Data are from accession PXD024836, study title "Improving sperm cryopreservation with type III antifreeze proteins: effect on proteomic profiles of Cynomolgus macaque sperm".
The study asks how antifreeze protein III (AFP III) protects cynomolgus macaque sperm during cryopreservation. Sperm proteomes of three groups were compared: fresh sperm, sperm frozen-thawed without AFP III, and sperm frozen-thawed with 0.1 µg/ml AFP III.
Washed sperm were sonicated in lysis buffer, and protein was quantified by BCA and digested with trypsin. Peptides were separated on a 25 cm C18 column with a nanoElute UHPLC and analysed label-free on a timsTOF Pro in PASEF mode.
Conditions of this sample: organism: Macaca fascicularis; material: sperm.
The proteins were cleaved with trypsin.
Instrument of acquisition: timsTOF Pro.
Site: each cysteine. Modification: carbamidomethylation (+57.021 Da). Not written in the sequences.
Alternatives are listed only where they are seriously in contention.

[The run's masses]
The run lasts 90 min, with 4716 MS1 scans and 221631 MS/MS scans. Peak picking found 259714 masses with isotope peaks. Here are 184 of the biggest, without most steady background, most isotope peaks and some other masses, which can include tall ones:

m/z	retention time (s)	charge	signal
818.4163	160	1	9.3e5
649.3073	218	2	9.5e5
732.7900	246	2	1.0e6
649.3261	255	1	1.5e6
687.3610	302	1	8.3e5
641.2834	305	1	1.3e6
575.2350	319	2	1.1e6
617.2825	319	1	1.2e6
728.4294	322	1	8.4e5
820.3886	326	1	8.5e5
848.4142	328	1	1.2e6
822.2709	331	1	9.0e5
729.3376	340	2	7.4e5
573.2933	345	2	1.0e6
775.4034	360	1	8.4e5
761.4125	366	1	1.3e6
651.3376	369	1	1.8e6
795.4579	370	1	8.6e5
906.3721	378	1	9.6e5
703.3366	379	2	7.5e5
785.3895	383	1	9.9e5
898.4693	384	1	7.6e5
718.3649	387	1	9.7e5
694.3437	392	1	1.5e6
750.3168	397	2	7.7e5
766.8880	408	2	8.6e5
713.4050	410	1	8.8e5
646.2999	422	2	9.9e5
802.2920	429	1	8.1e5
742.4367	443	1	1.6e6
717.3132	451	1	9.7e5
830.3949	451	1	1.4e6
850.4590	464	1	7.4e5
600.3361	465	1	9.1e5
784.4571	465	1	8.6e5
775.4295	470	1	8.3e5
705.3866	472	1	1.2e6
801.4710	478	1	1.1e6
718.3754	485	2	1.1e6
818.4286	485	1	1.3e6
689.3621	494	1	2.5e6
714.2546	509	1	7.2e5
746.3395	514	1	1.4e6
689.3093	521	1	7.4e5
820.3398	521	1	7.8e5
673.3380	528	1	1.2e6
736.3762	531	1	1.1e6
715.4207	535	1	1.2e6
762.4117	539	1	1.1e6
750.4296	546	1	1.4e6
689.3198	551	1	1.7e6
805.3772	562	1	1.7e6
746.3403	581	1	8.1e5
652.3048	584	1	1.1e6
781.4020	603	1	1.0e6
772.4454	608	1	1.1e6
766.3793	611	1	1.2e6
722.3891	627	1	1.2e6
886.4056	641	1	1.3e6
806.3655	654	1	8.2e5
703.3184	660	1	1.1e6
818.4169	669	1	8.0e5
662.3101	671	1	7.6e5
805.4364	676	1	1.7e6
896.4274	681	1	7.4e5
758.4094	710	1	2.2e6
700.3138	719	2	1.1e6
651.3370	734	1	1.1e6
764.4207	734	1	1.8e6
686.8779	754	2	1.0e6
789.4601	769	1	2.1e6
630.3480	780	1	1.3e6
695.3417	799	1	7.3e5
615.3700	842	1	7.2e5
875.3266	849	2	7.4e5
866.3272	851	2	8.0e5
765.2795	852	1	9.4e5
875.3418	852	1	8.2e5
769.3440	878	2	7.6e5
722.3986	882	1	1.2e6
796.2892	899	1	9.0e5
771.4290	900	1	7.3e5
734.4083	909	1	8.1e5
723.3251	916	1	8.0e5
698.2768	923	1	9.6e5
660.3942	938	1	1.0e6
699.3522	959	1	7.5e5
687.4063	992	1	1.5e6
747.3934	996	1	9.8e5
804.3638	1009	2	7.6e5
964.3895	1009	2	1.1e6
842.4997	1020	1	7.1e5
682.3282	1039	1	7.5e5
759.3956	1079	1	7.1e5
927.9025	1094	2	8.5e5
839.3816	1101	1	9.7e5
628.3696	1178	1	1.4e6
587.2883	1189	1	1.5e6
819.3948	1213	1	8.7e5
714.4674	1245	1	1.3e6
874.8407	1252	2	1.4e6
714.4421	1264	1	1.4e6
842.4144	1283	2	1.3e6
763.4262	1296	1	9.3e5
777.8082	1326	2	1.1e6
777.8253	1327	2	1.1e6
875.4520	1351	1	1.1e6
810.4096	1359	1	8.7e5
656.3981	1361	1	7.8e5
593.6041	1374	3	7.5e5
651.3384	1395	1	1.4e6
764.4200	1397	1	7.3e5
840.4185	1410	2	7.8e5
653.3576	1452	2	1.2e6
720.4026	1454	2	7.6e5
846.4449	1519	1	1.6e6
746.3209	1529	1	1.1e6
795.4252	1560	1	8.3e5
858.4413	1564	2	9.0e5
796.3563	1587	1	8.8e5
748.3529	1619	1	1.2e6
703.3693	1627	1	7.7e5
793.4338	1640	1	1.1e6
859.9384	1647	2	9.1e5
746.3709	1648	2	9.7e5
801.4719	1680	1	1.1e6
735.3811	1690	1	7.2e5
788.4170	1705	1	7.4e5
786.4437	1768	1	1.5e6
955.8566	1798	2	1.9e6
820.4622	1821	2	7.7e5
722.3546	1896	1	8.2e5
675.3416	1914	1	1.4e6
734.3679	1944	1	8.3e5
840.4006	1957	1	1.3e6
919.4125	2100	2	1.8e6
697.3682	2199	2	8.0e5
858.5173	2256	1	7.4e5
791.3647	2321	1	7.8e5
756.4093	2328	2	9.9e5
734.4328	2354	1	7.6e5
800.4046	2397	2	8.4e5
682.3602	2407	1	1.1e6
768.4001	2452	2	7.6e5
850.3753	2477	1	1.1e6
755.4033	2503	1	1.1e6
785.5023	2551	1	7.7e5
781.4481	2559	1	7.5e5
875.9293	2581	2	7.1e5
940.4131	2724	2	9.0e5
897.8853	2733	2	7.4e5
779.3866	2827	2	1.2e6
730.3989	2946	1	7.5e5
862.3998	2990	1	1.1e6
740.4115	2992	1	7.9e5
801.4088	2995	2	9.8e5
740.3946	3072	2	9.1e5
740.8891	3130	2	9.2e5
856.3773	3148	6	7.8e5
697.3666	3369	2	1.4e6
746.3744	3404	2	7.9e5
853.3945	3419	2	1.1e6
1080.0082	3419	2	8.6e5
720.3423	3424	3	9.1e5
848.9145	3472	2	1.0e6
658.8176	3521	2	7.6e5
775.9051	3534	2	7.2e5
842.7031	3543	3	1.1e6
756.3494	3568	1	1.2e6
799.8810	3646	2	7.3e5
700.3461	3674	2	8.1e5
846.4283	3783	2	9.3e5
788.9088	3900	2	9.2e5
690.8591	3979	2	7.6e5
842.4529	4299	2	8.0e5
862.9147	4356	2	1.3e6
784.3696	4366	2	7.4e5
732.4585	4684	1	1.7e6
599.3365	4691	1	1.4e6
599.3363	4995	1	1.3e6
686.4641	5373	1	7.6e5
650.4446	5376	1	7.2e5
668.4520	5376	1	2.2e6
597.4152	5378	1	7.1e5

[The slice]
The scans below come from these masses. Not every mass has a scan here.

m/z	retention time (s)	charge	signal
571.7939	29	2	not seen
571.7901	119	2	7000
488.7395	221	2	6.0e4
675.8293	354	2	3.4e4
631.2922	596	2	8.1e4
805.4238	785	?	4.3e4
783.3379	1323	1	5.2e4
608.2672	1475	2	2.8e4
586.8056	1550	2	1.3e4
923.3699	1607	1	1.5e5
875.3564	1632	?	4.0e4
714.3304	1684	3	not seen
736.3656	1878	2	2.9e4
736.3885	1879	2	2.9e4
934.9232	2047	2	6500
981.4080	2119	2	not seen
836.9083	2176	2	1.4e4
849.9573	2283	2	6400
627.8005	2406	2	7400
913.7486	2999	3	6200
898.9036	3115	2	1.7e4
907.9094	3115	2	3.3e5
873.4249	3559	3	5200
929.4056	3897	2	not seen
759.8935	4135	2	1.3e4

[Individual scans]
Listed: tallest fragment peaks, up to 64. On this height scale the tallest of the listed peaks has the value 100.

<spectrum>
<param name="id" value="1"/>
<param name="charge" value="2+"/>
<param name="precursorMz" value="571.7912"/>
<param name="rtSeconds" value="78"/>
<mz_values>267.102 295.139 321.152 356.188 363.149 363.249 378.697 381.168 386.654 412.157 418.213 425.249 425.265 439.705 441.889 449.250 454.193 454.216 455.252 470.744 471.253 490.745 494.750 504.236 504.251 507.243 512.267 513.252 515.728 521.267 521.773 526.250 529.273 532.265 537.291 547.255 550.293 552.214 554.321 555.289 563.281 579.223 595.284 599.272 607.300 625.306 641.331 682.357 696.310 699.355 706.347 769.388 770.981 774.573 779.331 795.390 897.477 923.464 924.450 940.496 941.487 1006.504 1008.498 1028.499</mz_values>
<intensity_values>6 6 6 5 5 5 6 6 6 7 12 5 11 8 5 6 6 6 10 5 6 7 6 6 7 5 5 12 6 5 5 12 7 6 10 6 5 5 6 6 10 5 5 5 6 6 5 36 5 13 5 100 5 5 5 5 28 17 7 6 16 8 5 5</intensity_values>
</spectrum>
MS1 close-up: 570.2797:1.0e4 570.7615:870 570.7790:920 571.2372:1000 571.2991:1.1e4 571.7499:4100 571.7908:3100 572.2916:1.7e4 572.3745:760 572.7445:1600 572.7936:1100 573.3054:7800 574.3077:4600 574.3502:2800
Fragment matches: 425.265 = y3; 682.357 = y5; 769.388 = y6; 940.496 = y7; 470.744 = y7^2; 521.267 = y8^2; 923.464 = y7-17; 512.267 = y8-18^2; 356.188 = b3-18; 563.281 = prec-17^2; 521.773 = y8^2+i
Peptide call: TTK(carb)SEQHLR [85%]

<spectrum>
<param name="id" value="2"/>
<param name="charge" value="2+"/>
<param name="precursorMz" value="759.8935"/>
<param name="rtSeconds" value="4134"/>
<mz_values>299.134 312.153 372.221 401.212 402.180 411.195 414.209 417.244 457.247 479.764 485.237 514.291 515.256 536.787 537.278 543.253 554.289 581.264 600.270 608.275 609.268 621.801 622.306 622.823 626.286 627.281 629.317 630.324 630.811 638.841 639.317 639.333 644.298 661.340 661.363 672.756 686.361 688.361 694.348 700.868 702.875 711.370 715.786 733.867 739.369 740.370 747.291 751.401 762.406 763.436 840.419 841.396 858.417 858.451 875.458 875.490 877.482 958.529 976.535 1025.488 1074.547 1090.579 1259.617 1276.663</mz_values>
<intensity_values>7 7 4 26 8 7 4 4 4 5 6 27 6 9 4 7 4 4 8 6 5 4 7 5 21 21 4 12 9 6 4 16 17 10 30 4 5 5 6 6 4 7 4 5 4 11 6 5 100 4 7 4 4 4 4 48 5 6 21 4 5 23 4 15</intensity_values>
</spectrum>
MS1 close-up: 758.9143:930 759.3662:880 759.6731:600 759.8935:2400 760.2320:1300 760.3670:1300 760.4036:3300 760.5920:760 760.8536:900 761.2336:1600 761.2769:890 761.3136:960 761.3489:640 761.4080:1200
Fragment matches: 401.212 = y3; 514.291 = y4; 661.363 = y5; 762.406 = y6; 875.490 = y7; 976.535 = y8; 1090.579 = y9; 1276.663 = y10; 638.841 = y10^2; 543.253 = b4; 644.298 = b5; 858.417 = b7; 858.451 = y7-17; 958.529 = y8-18; 479.764 = y8-18^2; 536.787 = y9-18^2; 537.278 = y9-17^2; 1259.617 = y10-17; 630.324 = y10-17^2; 686.361 = y11-18^2; 411.195 = b3-18; 626.286 = b5-18; 627.281 = b5-17; 739.369 = b6-18; 840.419 = b7-18; 841.396 = b7-17; 515.256 = a4; 414.209 = int(IWN)
Peptide call: EIWNTLTFLPER [99%]

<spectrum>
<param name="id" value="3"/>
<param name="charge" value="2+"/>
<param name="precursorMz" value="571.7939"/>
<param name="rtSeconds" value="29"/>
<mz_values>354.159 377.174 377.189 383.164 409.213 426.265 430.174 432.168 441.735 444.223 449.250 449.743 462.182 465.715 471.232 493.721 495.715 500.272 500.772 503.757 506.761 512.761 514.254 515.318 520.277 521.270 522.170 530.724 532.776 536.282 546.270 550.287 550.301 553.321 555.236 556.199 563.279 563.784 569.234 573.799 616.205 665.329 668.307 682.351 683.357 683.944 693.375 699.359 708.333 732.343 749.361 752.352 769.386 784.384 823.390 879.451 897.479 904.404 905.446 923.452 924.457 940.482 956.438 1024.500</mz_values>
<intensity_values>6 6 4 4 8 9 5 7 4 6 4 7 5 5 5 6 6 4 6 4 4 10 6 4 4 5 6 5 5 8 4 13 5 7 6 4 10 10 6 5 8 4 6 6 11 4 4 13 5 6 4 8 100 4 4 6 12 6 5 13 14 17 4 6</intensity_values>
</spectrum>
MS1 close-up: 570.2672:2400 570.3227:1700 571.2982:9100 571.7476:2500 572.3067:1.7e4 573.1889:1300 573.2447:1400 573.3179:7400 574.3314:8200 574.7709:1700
Same precursor as scan 1. Recurring here: scan 1's y5, y6, y7 and y8^2.
Fragment matches: 553.321 = y4; 682.351 = y5; 769.386 = y6; 940.482 = y7; 521.270 = y8^2; 536.282 = y4-17; 665.329 = y5-17; 752.352 = y6-17; 923.452 = y7-17; 1024.500 = y8-17; 512.761 = y8-17^2; 563.279 = prec-17^2; 563.784 = prec-17^2+i; 924.457 = y7-17+i
Peptide call: TTK(carb)SEQHLR [80%]

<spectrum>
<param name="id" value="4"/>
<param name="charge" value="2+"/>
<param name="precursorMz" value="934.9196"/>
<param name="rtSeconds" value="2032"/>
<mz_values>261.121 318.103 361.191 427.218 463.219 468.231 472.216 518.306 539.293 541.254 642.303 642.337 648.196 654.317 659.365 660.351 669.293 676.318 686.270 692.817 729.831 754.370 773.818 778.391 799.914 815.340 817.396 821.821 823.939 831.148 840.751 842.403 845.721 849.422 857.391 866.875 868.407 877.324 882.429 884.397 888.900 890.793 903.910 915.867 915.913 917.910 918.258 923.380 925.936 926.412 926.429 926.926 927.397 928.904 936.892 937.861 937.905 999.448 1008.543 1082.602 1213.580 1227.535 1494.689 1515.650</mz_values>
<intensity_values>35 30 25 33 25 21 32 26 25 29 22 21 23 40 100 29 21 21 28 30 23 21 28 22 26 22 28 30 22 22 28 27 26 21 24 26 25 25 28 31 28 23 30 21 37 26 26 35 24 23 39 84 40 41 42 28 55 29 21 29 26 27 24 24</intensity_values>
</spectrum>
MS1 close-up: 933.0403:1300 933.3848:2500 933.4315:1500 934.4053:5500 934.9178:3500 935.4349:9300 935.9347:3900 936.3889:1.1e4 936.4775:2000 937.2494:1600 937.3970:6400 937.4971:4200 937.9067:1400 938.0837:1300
Fragment matches: 754.370 = y6; 882.429 = y7; 427.218 = b4; 541.254 = b5; 642.303 = b6; 925.936 = prec-18^2; 926.429 = prec-17^2; 926.926 = prec-17^2+i
Peptide call: TPVENTMVDQTDYSIR [45%]

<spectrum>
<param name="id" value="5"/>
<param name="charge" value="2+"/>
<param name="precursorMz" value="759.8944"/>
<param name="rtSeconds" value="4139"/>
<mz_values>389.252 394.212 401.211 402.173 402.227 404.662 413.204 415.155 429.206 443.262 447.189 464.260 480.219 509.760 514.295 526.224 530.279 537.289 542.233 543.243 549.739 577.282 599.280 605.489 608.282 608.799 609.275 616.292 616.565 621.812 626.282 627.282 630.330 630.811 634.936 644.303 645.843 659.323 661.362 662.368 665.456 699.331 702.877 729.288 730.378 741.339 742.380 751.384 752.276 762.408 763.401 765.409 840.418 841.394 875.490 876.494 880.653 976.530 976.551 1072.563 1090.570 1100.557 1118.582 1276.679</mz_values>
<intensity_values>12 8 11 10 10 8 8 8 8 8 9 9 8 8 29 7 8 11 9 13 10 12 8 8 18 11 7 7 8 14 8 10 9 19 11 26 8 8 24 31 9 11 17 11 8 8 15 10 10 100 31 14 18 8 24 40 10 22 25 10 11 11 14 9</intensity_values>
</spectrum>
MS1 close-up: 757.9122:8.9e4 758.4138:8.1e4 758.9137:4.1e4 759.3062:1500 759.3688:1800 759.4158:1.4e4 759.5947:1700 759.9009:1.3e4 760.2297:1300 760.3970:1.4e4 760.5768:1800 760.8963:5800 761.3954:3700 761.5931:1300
The same precursor as scan 2 and at about the same time. Shared peaks include that scan's y3, y4, y5, y6, y7, y8, y9 and y10.
Fragment matches: 401.211 = y3; 514.295 = y4; 661.362 = y5; 762.408 = y6; 875.490 = y7; 976.551 = y8; 1090.570 = y9; 1276.679 = y10; 429.206 = b3; 543.243 = b4; 644.303 = b5; 1118.582 = b9; 1072.563 = y9-18; 537.289 = y9-17^2; 630.330 = y10-17^2; 526.224 = b4-17; 626.282 = b5-18; 627.282 = b5-17; 840.418 = b7-18; 841.394 = b7-17; 1100.557 = b9-18; 751.384 = prec-17^2; 402.173 = int(WNT)
Peptide call: EIWNTLTFLPER [99%]

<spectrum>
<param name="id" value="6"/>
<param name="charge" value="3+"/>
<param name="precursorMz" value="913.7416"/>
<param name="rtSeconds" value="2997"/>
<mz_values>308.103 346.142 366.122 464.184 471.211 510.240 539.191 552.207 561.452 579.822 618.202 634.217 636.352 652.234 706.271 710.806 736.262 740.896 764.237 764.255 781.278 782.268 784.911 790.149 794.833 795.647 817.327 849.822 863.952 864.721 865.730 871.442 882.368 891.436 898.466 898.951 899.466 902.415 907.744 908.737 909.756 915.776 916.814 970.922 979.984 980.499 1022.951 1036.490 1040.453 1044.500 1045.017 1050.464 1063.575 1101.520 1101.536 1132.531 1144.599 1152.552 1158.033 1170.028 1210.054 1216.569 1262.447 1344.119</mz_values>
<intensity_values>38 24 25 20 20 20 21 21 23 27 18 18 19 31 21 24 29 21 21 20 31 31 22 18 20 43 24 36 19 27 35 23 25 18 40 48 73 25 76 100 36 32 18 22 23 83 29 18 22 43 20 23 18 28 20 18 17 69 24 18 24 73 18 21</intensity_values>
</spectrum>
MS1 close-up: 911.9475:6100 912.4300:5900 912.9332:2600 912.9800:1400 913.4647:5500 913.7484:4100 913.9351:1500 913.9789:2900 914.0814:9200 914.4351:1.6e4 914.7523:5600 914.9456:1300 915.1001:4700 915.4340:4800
Fragment matches: 740.896 = y12^2; 898.466 = y16^2; 979.984 = y17^2; 1044.500 = y18^2; 1101.536 = y19^2; 1216.569 = y21^2; 864.721 = y22^3; 308.103 = b2; 652.234 = b5; 781.278 = b6; 634.217 = b5-18; 764.255 = b6-17; 970.922 = b17-17^2; 907.744 = prec-18^3
Peptide call: FCETNEYGGNSLSKPCIFPSIYR [90%]

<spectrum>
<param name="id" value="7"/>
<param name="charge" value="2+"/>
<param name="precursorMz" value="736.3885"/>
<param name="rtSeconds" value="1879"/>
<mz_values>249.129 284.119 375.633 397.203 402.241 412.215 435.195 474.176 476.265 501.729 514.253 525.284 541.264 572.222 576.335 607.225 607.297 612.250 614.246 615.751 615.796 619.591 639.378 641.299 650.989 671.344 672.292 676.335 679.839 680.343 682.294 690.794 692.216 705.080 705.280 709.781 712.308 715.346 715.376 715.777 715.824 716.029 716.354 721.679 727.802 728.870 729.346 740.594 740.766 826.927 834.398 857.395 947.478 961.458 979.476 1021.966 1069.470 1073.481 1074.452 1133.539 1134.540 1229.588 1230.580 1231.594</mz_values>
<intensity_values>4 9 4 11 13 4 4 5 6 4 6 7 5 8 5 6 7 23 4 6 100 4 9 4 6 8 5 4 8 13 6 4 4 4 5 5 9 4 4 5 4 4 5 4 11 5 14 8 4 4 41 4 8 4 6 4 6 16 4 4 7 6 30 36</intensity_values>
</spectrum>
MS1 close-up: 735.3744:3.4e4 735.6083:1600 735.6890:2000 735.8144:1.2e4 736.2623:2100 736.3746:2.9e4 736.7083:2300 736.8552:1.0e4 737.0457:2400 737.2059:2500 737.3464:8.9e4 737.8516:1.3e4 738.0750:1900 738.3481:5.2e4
Fragment matches: 476.265 = y4; 834.398 = y7; 947.478 = y8; 1133.539 = y10; 1230.580 = y11; 615.796 = y11^2; 679.839 = y12^2; 607.297 = y11-17^2; 671.344 = y12-17^2; 979.476 = b9-17; 284.119 = int(PGE); 397.203 = int(PGEL); 412.215 = int(KPGE); 680.343 = y12^2+i; 1231.594 = y11+i
Peptide call: LKPGELPTCESLK [70%]

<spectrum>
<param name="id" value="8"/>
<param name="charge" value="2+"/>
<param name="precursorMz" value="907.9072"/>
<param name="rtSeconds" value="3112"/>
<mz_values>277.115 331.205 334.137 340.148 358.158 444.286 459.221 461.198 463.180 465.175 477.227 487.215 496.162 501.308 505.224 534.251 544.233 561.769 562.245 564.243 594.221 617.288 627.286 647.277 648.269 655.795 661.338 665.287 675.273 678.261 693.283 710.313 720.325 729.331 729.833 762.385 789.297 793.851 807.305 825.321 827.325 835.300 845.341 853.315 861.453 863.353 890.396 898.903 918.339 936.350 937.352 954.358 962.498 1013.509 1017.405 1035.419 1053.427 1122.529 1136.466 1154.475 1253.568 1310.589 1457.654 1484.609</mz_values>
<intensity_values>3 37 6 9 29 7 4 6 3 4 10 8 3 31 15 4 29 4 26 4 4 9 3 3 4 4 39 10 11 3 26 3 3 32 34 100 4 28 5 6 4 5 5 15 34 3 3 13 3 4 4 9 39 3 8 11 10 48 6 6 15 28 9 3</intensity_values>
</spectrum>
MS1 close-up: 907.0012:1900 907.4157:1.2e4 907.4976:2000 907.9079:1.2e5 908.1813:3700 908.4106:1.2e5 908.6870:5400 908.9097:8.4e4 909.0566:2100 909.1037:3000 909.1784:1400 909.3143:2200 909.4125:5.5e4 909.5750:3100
Fragment matches: 331.205 = y3; 444.286 = y4; 501.308 = y5; 661.338 = y6; 762.385 = y7; 861.453 = y8; 962.498 = y9; 1122.529 = y10; 561.769 = y10^2; 1253.568 = y11; 627.286 = y11^2; 1310.589 = y12; 655.795 = y12^2; 1457.654 = y13; 729.331 = y13^2; 793.851 = y14^2; 358.158 = b3; 505.224 = b4; 562.245 = b5; 693.283 = b6; 853.315 = b7; 954.358 = b8; 1053.427 = b9; 1154.475 = b10; 1484.609 = b13; 720.325 = y13-18^2; 340.148 = b3-18; 487.215 = b4-18; 544.233 = b5-18; 675.273 = b6-18; 835.300 = b7-18; 936.350 = b8-18; 1035.419 = b9-18; 1136.466 = b10-18; 477.227 = a4; 534.251 = a5; 665.287 = a6; 825.321 = a7; 898.903 = prec-18^2; 277.115 = int(EF); 334.137 = int(EFG); 465.175 = int(EFGM); 496.162 = int(FGMC); 729.833 = y13^2+i; 937.352 = b8-18+i
Peptide call: EVEFGMCTVTCGIGVR [99%]

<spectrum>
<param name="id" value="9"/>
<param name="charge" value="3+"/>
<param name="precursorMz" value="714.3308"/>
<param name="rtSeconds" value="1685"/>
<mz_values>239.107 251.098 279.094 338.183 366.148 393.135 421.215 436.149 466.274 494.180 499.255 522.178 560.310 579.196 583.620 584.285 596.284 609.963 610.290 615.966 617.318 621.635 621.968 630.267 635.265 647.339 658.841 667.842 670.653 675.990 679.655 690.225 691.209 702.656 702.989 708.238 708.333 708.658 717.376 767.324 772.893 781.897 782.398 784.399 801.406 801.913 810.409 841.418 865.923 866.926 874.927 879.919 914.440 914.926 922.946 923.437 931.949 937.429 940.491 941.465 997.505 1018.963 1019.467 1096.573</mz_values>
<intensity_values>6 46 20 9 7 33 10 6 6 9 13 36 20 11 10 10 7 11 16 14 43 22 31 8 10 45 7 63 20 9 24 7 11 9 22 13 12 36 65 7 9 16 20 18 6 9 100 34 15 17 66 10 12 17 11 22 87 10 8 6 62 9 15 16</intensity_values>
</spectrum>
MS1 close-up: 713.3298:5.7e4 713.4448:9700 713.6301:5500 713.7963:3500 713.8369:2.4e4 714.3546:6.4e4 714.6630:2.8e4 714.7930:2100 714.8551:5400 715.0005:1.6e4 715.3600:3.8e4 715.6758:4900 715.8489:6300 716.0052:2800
Fragment matches: 560.310 = y5; 647.339 = y6; 784.399 = y7; 841.418 = y8; 421.215 = y8^2; 940.491 = y9; 997.505 = y10; 499.255 = y10^2; 1096.573 = y11; 617.318 = y12^2; 667.842 = y13^2; 717.376 = y14^2; 781.897 = y15^2; 810.409 = y16^2; 874.927 = y17^2; 583.620 = y17^3; 931.949 = y18^2; 621.635 = y18^3; 675.990 = y19^3; 279.094 = b2; 393.135 = b3; 522.178 = b4; 579.196 = b5; 708.238 = b6; 658.841 = y13-18^2; 772.893 = y15-18^2; 801.406 = y16-18^2; 865.923 = y17-18^2; 922.946 = y18-18^2; 923.437 = y18-17^2; 690.225 = b6-18; 691.209 = b6-17; 251.098 = a2; 494.180 = a4; 708.333 = prec-18^3; 708.658 = prec-17^3; 621.968 = y18^3+i; 782.398 = y15^2+i; 801.913 = y16-18^2+i
Peptide call: DYNEGEVTHVGVGHSGNITR [99%]

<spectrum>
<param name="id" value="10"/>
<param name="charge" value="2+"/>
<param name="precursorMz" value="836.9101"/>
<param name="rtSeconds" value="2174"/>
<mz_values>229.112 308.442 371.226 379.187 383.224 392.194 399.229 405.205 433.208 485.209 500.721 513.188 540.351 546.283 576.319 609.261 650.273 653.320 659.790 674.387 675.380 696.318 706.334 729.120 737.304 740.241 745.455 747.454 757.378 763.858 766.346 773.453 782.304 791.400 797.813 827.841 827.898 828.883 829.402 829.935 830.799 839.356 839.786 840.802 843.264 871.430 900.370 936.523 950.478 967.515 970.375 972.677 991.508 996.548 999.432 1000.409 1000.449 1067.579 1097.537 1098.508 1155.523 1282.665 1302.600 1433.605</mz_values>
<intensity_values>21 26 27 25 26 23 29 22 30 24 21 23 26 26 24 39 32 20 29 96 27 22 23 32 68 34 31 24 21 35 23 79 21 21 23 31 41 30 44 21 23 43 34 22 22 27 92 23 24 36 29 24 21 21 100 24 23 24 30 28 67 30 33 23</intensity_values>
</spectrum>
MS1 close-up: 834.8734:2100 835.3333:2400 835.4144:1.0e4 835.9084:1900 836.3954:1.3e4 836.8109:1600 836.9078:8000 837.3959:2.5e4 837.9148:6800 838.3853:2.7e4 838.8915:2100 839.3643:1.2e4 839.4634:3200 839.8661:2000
Fragment matches: 650.273 = y5; 737.304 = y6; 900.370 = y7; 999.432 = y8; 1098.508 = y9; 1155.523 = y10; 1302.600 = y11; 371.226 = b3; 674.387 = b6; 773.453 = b7; 936.523 = b8; 1282.665 = b11; 706.334 = b12^2; 763.858 = b13^2; 745.455 = a7; 827.898 = prec-18^2; 433.208 = int(EFGV)
Peptide call: KIEFGVVYSCVEDK [99%]

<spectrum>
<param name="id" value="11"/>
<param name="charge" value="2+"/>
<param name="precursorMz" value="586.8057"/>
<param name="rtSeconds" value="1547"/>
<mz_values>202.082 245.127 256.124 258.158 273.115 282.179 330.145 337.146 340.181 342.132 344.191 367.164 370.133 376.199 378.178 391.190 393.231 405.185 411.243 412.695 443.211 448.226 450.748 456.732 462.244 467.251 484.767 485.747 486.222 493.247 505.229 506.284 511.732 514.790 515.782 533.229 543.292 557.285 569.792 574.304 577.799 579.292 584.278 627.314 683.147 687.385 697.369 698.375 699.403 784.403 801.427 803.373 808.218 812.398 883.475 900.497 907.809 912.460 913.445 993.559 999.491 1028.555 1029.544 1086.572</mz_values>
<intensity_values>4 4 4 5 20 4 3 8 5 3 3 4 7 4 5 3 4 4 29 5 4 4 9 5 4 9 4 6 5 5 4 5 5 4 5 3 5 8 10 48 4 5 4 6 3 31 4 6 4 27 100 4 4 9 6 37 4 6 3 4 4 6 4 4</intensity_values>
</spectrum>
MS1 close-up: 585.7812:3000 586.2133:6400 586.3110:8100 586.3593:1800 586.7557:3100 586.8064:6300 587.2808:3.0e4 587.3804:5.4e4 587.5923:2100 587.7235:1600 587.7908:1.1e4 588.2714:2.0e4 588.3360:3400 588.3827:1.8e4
Fragment matches: 411.243 = y3; 574.304 = y4; 687.385 = y5; 344.191 = y5^2; 801.427 = y6; 900.497 = y7; 450.748 = y7^2; 1028.555 = y9; 514.790 = y9^2; 543.292 = y10^2; 202.082 = b3; 273.115 = b4; 486.222 = b6; 393.231 = y3-18; 557.285 = y4-17; 784.403 = y6-17; 883.475 = y7-17; 577.799 = prec-18^2
Peptide call: SGGAVNLYHVR [99%]

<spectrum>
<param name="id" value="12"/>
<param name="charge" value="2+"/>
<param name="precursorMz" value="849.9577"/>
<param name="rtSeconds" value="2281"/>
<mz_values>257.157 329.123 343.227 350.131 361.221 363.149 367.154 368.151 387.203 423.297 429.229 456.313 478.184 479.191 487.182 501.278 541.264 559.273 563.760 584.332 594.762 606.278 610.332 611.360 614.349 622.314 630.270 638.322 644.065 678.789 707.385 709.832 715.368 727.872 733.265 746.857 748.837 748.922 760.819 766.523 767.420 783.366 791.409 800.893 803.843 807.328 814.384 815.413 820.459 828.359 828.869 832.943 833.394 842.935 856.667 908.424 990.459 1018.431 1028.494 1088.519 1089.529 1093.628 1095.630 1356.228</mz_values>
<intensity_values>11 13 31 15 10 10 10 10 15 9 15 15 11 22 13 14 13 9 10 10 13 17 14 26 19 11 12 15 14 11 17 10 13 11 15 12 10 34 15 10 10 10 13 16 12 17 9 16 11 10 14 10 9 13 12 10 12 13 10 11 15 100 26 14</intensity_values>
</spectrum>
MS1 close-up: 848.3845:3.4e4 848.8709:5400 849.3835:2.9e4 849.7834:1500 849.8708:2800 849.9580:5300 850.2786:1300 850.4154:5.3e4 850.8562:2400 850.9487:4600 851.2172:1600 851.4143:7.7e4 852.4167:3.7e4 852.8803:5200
Fragment matches: 343.227 = y3; 456.313 = y4; 1093.628 = y10; 611.360 = y11^2; 748.922 = y13^2; 350.131 = b3; 478.184 = b4; 606.278 = b5; 622.314 = b11^2; 563.760 = b10-18^2; 329.123 = int(PAC); 638.322 = int(PACPLV)
Peptide call: SDFQKPACPLVLPVK [90%]

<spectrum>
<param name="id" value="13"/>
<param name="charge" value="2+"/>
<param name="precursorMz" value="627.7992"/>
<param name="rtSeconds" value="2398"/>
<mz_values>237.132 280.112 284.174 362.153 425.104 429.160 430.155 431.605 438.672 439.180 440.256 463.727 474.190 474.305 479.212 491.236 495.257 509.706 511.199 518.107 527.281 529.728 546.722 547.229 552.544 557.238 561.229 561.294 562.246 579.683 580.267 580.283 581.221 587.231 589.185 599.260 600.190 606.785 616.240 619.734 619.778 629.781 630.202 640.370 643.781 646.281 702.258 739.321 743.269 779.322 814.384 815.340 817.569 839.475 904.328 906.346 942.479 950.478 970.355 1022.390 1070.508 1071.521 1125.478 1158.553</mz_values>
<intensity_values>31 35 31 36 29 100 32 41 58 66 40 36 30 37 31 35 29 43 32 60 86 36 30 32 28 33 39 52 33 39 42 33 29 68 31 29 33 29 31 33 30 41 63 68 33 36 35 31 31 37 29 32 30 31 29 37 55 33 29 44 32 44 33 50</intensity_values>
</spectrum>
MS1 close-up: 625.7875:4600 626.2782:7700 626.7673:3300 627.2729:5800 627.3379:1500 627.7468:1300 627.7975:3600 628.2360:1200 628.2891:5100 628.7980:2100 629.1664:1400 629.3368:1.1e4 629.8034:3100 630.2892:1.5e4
Fragment matches: 284.174 = y2; 440.256 = y4; 527.281 = y5; 640.370 = y6; 1070.508 = y9; 429.160 = b4; 815.340 = b7
Peptide call: PSEDWISGVHK [60%]

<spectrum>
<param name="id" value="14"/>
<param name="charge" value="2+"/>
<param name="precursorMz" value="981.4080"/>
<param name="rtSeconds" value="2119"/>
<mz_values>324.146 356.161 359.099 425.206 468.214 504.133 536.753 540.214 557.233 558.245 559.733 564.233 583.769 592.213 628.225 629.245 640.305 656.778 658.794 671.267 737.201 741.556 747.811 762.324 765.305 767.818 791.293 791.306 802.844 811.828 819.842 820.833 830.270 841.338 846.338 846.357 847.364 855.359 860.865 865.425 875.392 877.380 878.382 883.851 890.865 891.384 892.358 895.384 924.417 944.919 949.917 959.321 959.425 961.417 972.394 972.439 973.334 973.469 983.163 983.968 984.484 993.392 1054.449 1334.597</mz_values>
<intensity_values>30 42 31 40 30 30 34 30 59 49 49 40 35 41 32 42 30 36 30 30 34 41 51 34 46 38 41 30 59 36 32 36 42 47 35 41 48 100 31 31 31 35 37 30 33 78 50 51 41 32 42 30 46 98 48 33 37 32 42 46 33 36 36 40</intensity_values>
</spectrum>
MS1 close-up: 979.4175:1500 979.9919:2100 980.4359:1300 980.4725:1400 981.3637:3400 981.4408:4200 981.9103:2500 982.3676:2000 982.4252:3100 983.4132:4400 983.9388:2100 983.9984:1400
Fragment matches: 468.214 = y5; 791.306 = y7; 892.358 = y8; 993.392 = y9; 1334.597 = b12; 747.811 = b13^2; 819.842 = b15^2; 855.359 = b16^2; 540.214 = b5-17; 658.794 = b12-18^2; 767.818 = b14-17^2; 846.357 = b16-18^2
Peptide call: QAHGYPDLSTTYCGSAAY [85%]

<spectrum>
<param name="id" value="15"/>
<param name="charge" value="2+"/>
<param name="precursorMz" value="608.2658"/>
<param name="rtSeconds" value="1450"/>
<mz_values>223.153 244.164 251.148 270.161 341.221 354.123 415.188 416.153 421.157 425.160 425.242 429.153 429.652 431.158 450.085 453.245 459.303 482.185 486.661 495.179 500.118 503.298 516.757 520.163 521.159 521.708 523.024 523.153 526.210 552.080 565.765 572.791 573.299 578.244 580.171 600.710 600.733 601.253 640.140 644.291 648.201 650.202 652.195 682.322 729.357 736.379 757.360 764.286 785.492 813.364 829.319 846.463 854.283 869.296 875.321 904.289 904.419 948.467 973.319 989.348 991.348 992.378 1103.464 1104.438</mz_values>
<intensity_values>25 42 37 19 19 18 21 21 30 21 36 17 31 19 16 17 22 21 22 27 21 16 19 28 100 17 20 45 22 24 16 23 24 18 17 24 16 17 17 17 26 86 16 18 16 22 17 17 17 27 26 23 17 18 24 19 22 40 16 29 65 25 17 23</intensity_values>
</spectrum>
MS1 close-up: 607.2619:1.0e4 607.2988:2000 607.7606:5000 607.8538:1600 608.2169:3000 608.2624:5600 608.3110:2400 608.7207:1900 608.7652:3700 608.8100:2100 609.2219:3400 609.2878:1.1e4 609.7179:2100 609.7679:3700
Fragment matches: none
Peptide call: not identified

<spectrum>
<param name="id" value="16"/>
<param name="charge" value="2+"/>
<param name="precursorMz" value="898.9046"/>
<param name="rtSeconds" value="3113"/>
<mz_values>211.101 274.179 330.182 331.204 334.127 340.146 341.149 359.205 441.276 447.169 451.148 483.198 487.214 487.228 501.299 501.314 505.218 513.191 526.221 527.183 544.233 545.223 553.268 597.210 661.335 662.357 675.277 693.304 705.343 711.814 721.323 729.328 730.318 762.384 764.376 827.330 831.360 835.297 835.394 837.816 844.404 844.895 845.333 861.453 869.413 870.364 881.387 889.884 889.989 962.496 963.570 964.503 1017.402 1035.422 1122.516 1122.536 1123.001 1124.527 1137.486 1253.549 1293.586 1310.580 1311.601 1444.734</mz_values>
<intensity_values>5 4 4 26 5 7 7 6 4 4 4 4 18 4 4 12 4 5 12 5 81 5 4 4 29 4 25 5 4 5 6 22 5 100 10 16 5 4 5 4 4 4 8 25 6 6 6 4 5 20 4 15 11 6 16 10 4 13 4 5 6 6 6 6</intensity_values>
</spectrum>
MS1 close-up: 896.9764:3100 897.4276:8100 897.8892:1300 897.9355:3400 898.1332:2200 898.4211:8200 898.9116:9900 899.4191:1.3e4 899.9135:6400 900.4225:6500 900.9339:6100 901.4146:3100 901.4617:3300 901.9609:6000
Against scan 8, the neutral mass is about 18.01 Da lighter. Shared peaks include scan 8's y6, y7, y8, y9, y10, y11, y12 and y13^2. Shifted by that mass: scan 8's b3 to 340.146, b4 to 487.214, b5 to 544.233, b6 to 675.277, b7 to 835.297.
Fragment matches: 274.179 = y2; 331.204 = y3; 501.314 = y5; 661.335 = y6; 762.384 = y7; 861.453 = y8; 962.496 = y9; 1122.536 = y10; 1253.549 = y11; 1310.580 = y12; 729.328 = y13^2; 211.101 = b2; 340.146 = b3; 487.214 = b4; 544.233 = b5; 675.277 = b6; 835.297 = b7; 1035.422 = b9; 526.221 = b5-18; 1017.402 = b9-18; 889.884 = prec-18^2
Peptide call: (pyro)-EVEFGMCTVTCGIGVR [75%]

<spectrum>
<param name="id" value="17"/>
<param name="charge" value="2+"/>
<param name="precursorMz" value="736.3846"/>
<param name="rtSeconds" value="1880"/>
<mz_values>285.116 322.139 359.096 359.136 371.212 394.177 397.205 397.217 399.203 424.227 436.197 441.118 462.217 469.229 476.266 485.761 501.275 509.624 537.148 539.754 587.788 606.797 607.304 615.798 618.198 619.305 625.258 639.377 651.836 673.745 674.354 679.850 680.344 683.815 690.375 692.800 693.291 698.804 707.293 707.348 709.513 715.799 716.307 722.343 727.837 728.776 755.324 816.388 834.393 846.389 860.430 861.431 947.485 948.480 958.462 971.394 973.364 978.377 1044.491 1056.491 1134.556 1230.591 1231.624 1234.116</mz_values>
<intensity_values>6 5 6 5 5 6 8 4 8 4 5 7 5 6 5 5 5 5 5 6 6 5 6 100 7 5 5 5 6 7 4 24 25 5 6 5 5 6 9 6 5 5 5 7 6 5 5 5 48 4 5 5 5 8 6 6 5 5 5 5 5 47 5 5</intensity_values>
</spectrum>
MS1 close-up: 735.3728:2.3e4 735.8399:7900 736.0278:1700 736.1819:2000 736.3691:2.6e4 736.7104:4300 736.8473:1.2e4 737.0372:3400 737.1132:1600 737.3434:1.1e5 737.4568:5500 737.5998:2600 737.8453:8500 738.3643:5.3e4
Fragment matches: 476.266 = y4; 834.393 = y7; 947.485 = y8; 1230.591 = y11; 615.798 = y11^2; 679.850 = y12^2; 606.797 = b11^2; 816.388 = y7-18; 359.136 = int(PTC); 397.205 = int(PGEL); 607.304 = b11^2+i
Peptide call: LKPGELPTCESLK [99%]

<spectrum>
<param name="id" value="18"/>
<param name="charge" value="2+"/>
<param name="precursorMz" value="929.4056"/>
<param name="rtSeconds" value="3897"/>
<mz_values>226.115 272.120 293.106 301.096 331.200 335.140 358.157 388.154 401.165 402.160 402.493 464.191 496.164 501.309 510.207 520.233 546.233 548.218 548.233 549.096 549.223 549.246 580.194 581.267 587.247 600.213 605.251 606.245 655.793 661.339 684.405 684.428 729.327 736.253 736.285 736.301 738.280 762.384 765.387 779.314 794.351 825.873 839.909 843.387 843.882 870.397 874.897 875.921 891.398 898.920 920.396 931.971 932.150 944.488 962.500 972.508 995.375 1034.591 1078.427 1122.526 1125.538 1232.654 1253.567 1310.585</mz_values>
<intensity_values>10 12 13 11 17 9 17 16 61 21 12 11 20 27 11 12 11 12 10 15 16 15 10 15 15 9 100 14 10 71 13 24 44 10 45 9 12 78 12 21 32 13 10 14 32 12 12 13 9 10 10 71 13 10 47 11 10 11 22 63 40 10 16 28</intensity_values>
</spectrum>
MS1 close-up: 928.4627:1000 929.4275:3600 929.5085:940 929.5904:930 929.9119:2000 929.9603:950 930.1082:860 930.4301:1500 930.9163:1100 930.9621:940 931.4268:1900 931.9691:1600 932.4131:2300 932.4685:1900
Compared with scan 8, this peptide measures about 43.00 Da heavier. Recurring here: scan 8's y6, y7, y9, y10, y11, y12, y12^2 and y13^2. Shifted by that mass: that scan's b3 to 401.165, b4 to 548.233, b5 to 605.251, b6 to 736.285.
Fragment matches: 331.200 = y3; 501.309 = y5; 661.339 = y6; 762.384 = y7; 962.500 = y9; 1122.526 = y10; 1253.567 = y11; 1310.585 = y12; 655.793 = y12^2; 729.327 = y13^2; 843.387 = y15^2; 272.120 = b2; 401.165 = b3; 548.233 = b4; 605.251 = b5; 736.285 = b6; 944.488 = y9-18; 587.247 = b5-18; 1078.427 = b9-18; 520.233 = a4; 920.396 = prec-18^2; 496.164 = int(FGMC)
Peptide call: (carb)-EVEFGMCTVTCGIGVR [90%]

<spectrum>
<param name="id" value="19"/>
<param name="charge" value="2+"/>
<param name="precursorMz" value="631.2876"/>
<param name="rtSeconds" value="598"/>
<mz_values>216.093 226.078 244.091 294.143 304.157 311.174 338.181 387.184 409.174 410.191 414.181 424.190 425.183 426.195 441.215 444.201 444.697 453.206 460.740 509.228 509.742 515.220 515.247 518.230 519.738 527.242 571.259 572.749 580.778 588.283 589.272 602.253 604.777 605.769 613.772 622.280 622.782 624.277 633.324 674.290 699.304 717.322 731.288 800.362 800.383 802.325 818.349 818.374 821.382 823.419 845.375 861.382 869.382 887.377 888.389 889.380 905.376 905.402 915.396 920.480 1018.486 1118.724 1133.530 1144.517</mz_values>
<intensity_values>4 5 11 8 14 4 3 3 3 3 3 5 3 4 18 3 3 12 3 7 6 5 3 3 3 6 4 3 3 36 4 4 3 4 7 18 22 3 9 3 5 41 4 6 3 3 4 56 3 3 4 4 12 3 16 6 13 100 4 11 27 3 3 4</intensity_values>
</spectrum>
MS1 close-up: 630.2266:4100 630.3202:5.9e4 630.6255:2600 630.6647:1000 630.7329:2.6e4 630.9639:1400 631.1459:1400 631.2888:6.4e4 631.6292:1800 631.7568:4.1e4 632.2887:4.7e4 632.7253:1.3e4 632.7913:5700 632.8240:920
Fragment matches: 304.157 = y2; 441.215 = y3; 588.283 = y4; 717.322 = y5; 818.374 = y6; 905.402 = y7; 453.206 = y7^2; 1018.486 = y8; 509.742 = y8^2; 244.091 = b2; 444.201 = b4; 674.290 = b6; 424.190 = y3-17; 571.259 = y4-17; 699.304 = y5-18; 800.362 = y6-18; 887.377 = y7-18; 888.389 = y7-17; 444.697 = y7-17^2; 226.078 = b2-18; 426.195 = b4-18; 527.242 = b5-18; 216.093 = a2; 622.280 = prec-18^2; 622.782 = prec-17^2; 515.220 = int(TEFH)
Peptide call: ENISTEFHER [99%]

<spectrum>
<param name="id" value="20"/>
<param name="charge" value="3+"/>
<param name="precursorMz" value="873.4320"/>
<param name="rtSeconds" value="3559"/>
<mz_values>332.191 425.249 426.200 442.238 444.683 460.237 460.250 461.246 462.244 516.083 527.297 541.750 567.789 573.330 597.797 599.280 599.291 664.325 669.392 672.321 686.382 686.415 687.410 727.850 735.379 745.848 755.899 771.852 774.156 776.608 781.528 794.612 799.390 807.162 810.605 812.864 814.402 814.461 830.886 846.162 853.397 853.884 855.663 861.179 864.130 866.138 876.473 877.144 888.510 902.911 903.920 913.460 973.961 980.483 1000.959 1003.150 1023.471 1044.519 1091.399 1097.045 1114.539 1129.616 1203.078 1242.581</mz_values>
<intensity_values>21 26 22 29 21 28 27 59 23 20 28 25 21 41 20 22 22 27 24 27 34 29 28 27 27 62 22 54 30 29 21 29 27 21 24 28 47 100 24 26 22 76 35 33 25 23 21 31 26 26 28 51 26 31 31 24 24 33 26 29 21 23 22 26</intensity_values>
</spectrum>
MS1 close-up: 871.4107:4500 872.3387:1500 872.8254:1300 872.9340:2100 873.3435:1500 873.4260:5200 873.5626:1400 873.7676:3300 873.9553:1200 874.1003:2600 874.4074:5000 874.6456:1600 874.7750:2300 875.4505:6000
Fragment matches: 332.191 = y3; 460.250 = y4; 573.330 = y5; 686.415 = y6; 814.461 = y7; 1129.616 = y10; 814.402 = b7; 913.460 = b8; 1044.519 = b9; 853.397 = b15^2; 902.911 = b16^2; 1023.471 = b18^2; 442.238 = y4-18; 669.392 = y6-17; 735.379 = y13-18^2; 672.321 = b12-17^2
Peptide call: YTLLHDAVMSTQESEVQLLQNAK [90%]

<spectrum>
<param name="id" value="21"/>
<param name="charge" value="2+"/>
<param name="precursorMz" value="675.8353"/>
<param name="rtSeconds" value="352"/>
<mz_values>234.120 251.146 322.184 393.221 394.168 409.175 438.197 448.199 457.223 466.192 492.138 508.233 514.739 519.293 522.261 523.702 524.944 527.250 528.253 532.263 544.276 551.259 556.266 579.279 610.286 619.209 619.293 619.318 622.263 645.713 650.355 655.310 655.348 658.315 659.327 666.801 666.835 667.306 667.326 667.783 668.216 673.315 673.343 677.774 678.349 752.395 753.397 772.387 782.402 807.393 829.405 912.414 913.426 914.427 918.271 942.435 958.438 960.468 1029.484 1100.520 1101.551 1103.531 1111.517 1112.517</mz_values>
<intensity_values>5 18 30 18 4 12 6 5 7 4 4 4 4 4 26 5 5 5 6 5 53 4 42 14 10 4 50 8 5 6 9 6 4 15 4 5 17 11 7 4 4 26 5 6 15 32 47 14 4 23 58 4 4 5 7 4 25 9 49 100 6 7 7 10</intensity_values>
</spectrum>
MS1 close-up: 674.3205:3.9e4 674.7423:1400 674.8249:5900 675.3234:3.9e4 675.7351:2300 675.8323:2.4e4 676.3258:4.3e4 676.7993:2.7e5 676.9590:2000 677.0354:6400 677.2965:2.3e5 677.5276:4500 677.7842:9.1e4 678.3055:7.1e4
Fragment matches: 544.276 = y5; 673.315 = y6; 772.387 = y7; 829.405 = y8; 958.438 = y9; 1029.484 = y10; 1100.520 = y11; 619.293 = y12^2; 251.146 = b2; 322.184 = b3; 393.221 = b4; 522.261 = b5; 579.279 = b6; 678.349 = b7; 807.393 = b8; 527.250 = y5-17; 655.310 = y6-18; 610.286 = y12-18^2; 650.355 = a7; 666.835 = prec-18^2; 667.326 = prec-17^2; 409.175 = int(HAAE)
Peptide call: LHAAEGVEPGSQR [99%]

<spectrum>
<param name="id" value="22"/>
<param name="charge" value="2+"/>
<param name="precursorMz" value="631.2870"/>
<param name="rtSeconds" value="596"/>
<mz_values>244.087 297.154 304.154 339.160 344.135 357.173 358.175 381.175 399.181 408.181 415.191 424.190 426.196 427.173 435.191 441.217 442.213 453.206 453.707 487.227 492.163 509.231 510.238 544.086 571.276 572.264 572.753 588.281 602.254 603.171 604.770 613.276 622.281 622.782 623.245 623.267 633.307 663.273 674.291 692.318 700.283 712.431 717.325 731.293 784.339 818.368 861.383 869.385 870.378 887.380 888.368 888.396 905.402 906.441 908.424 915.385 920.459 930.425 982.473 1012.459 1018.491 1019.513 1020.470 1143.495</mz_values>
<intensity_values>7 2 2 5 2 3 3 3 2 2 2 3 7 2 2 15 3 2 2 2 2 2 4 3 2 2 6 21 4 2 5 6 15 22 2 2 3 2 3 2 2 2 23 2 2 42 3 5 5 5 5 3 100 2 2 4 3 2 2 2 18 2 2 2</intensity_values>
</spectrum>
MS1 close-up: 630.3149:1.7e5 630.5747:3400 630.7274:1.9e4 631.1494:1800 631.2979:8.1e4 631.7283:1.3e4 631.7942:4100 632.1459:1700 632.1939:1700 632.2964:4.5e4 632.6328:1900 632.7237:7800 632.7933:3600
Same precursor as scan 19 and at about the same time. Shared peaks include that scan's y2, y3, y4, y5, y6, y7, y7^2 and y8.
Fragment matches: 304.154 = y2; 441.217 = y3; 588.281 = y4; 717.325 = y5; 818.368 = y6; 905.402 = y7; 453.206 = y7^2; 1018.491 = y8; 244.087 = b2; 357.173 = b3; 674.291 = b6; 424.190 = y3-17; 887.380 = y7-18; 888.368 = y7-17; 339.160 = b3-18; 426.196 = b4-18; 427.173 = b4-17; 622.281 = prec-18^2; 622.782 = prec-17^2; 453.707 = y7^2+i
Peptide call: ENISTEFHER [99%]

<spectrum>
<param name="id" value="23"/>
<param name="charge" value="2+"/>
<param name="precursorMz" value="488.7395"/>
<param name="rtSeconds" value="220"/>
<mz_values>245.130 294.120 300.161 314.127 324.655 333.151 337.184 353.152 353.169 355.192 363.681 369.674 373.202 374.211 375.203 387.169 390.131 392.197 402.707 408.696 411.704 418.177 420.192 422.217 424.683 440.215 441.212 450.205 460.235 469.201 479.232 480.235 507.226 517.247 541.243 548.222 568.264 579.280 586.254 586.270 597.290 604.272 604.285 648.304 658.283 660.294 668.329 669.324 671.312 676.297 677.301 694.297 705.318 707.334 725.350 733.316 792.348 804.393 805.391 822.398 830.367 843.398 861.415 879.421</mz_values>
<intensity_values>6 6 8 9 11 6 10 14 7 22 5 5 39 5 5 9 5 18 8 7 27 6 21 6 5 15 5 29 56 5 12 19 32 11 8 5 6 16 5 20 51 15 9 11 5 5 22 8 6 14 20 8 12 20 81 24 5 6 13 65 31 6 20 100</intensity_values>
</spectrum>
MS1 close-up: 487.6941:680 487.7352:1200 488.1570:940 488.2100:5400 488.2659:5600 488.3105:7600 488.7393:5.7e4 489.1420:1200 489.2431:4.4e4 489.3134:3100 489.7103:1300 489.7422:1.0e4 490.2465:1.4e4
Fragment matches: 373.202 = y3; 460.235 = y4; 597.290 = y5; 668.329 = y6; 725.350 = y7; 822.398 = y8; 411.704 = y8^2; 879.421 = y9; 440.215 = y9^2; 517.247 = b6; 604.272 = b7; 830.367 = b9; 355.192 = y3-18; 579.280 = y5-18; 707.334 = y7-18; 804.393 = y8-18; 861.415 = y9-18; 586.270 = b7-18; 353.152 = int(GAHS); 450.205 = int(PGAHS)
Peptide call: PGPGAHSPEK [99%]

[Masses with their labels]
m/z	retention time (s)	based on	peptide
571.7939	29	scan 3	TTK(carb)SEQHLR (uncertain)
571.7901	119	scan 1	TTK(carb)SEQHLR
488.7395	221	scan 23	PGPGAHSPEK
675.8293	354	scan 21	LHAAEGVEPGSQR
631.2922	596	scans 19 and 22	ENISTEFHER
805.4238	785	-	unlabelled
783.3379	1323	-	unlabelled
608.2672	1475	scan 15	unlabelled
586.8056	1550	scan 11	SGGAVNLYHVR
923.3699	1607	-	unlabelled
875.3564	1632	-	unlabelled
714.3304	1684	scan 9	DYNEGEVTHVGVGHSGNITR
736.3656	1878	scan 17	LKPGELPTCESLK
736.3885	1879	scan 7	LKPGELPTCESLK (uncertain)
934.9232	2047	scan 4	TPVENTMVDQTDYSIR (only a guess)
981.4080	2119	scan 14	QAHGYPDLSTTYCGSAAY
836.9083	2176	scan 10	KIEFGVVYSCVEDK
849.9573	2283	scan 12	SDFQKPACPLVLPVK
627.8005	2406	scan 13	PSEDWISGVHK (uncertain)
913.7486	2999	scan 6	FCETNEYGGNSLSKPCIFPSIYR
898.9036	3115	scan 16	(pyro)-EVEFGMCTVTCGIGVR (uncertain)
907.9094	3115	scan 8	EVEFGMCTVTCGIGVR
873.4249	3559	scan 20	YTLLHDAVMSTQESEVQLLQNAK
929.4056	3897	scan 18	(carb)-EVEFGMCTVTCGIGVR
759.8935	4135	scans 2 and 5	EIWNTLTFLPER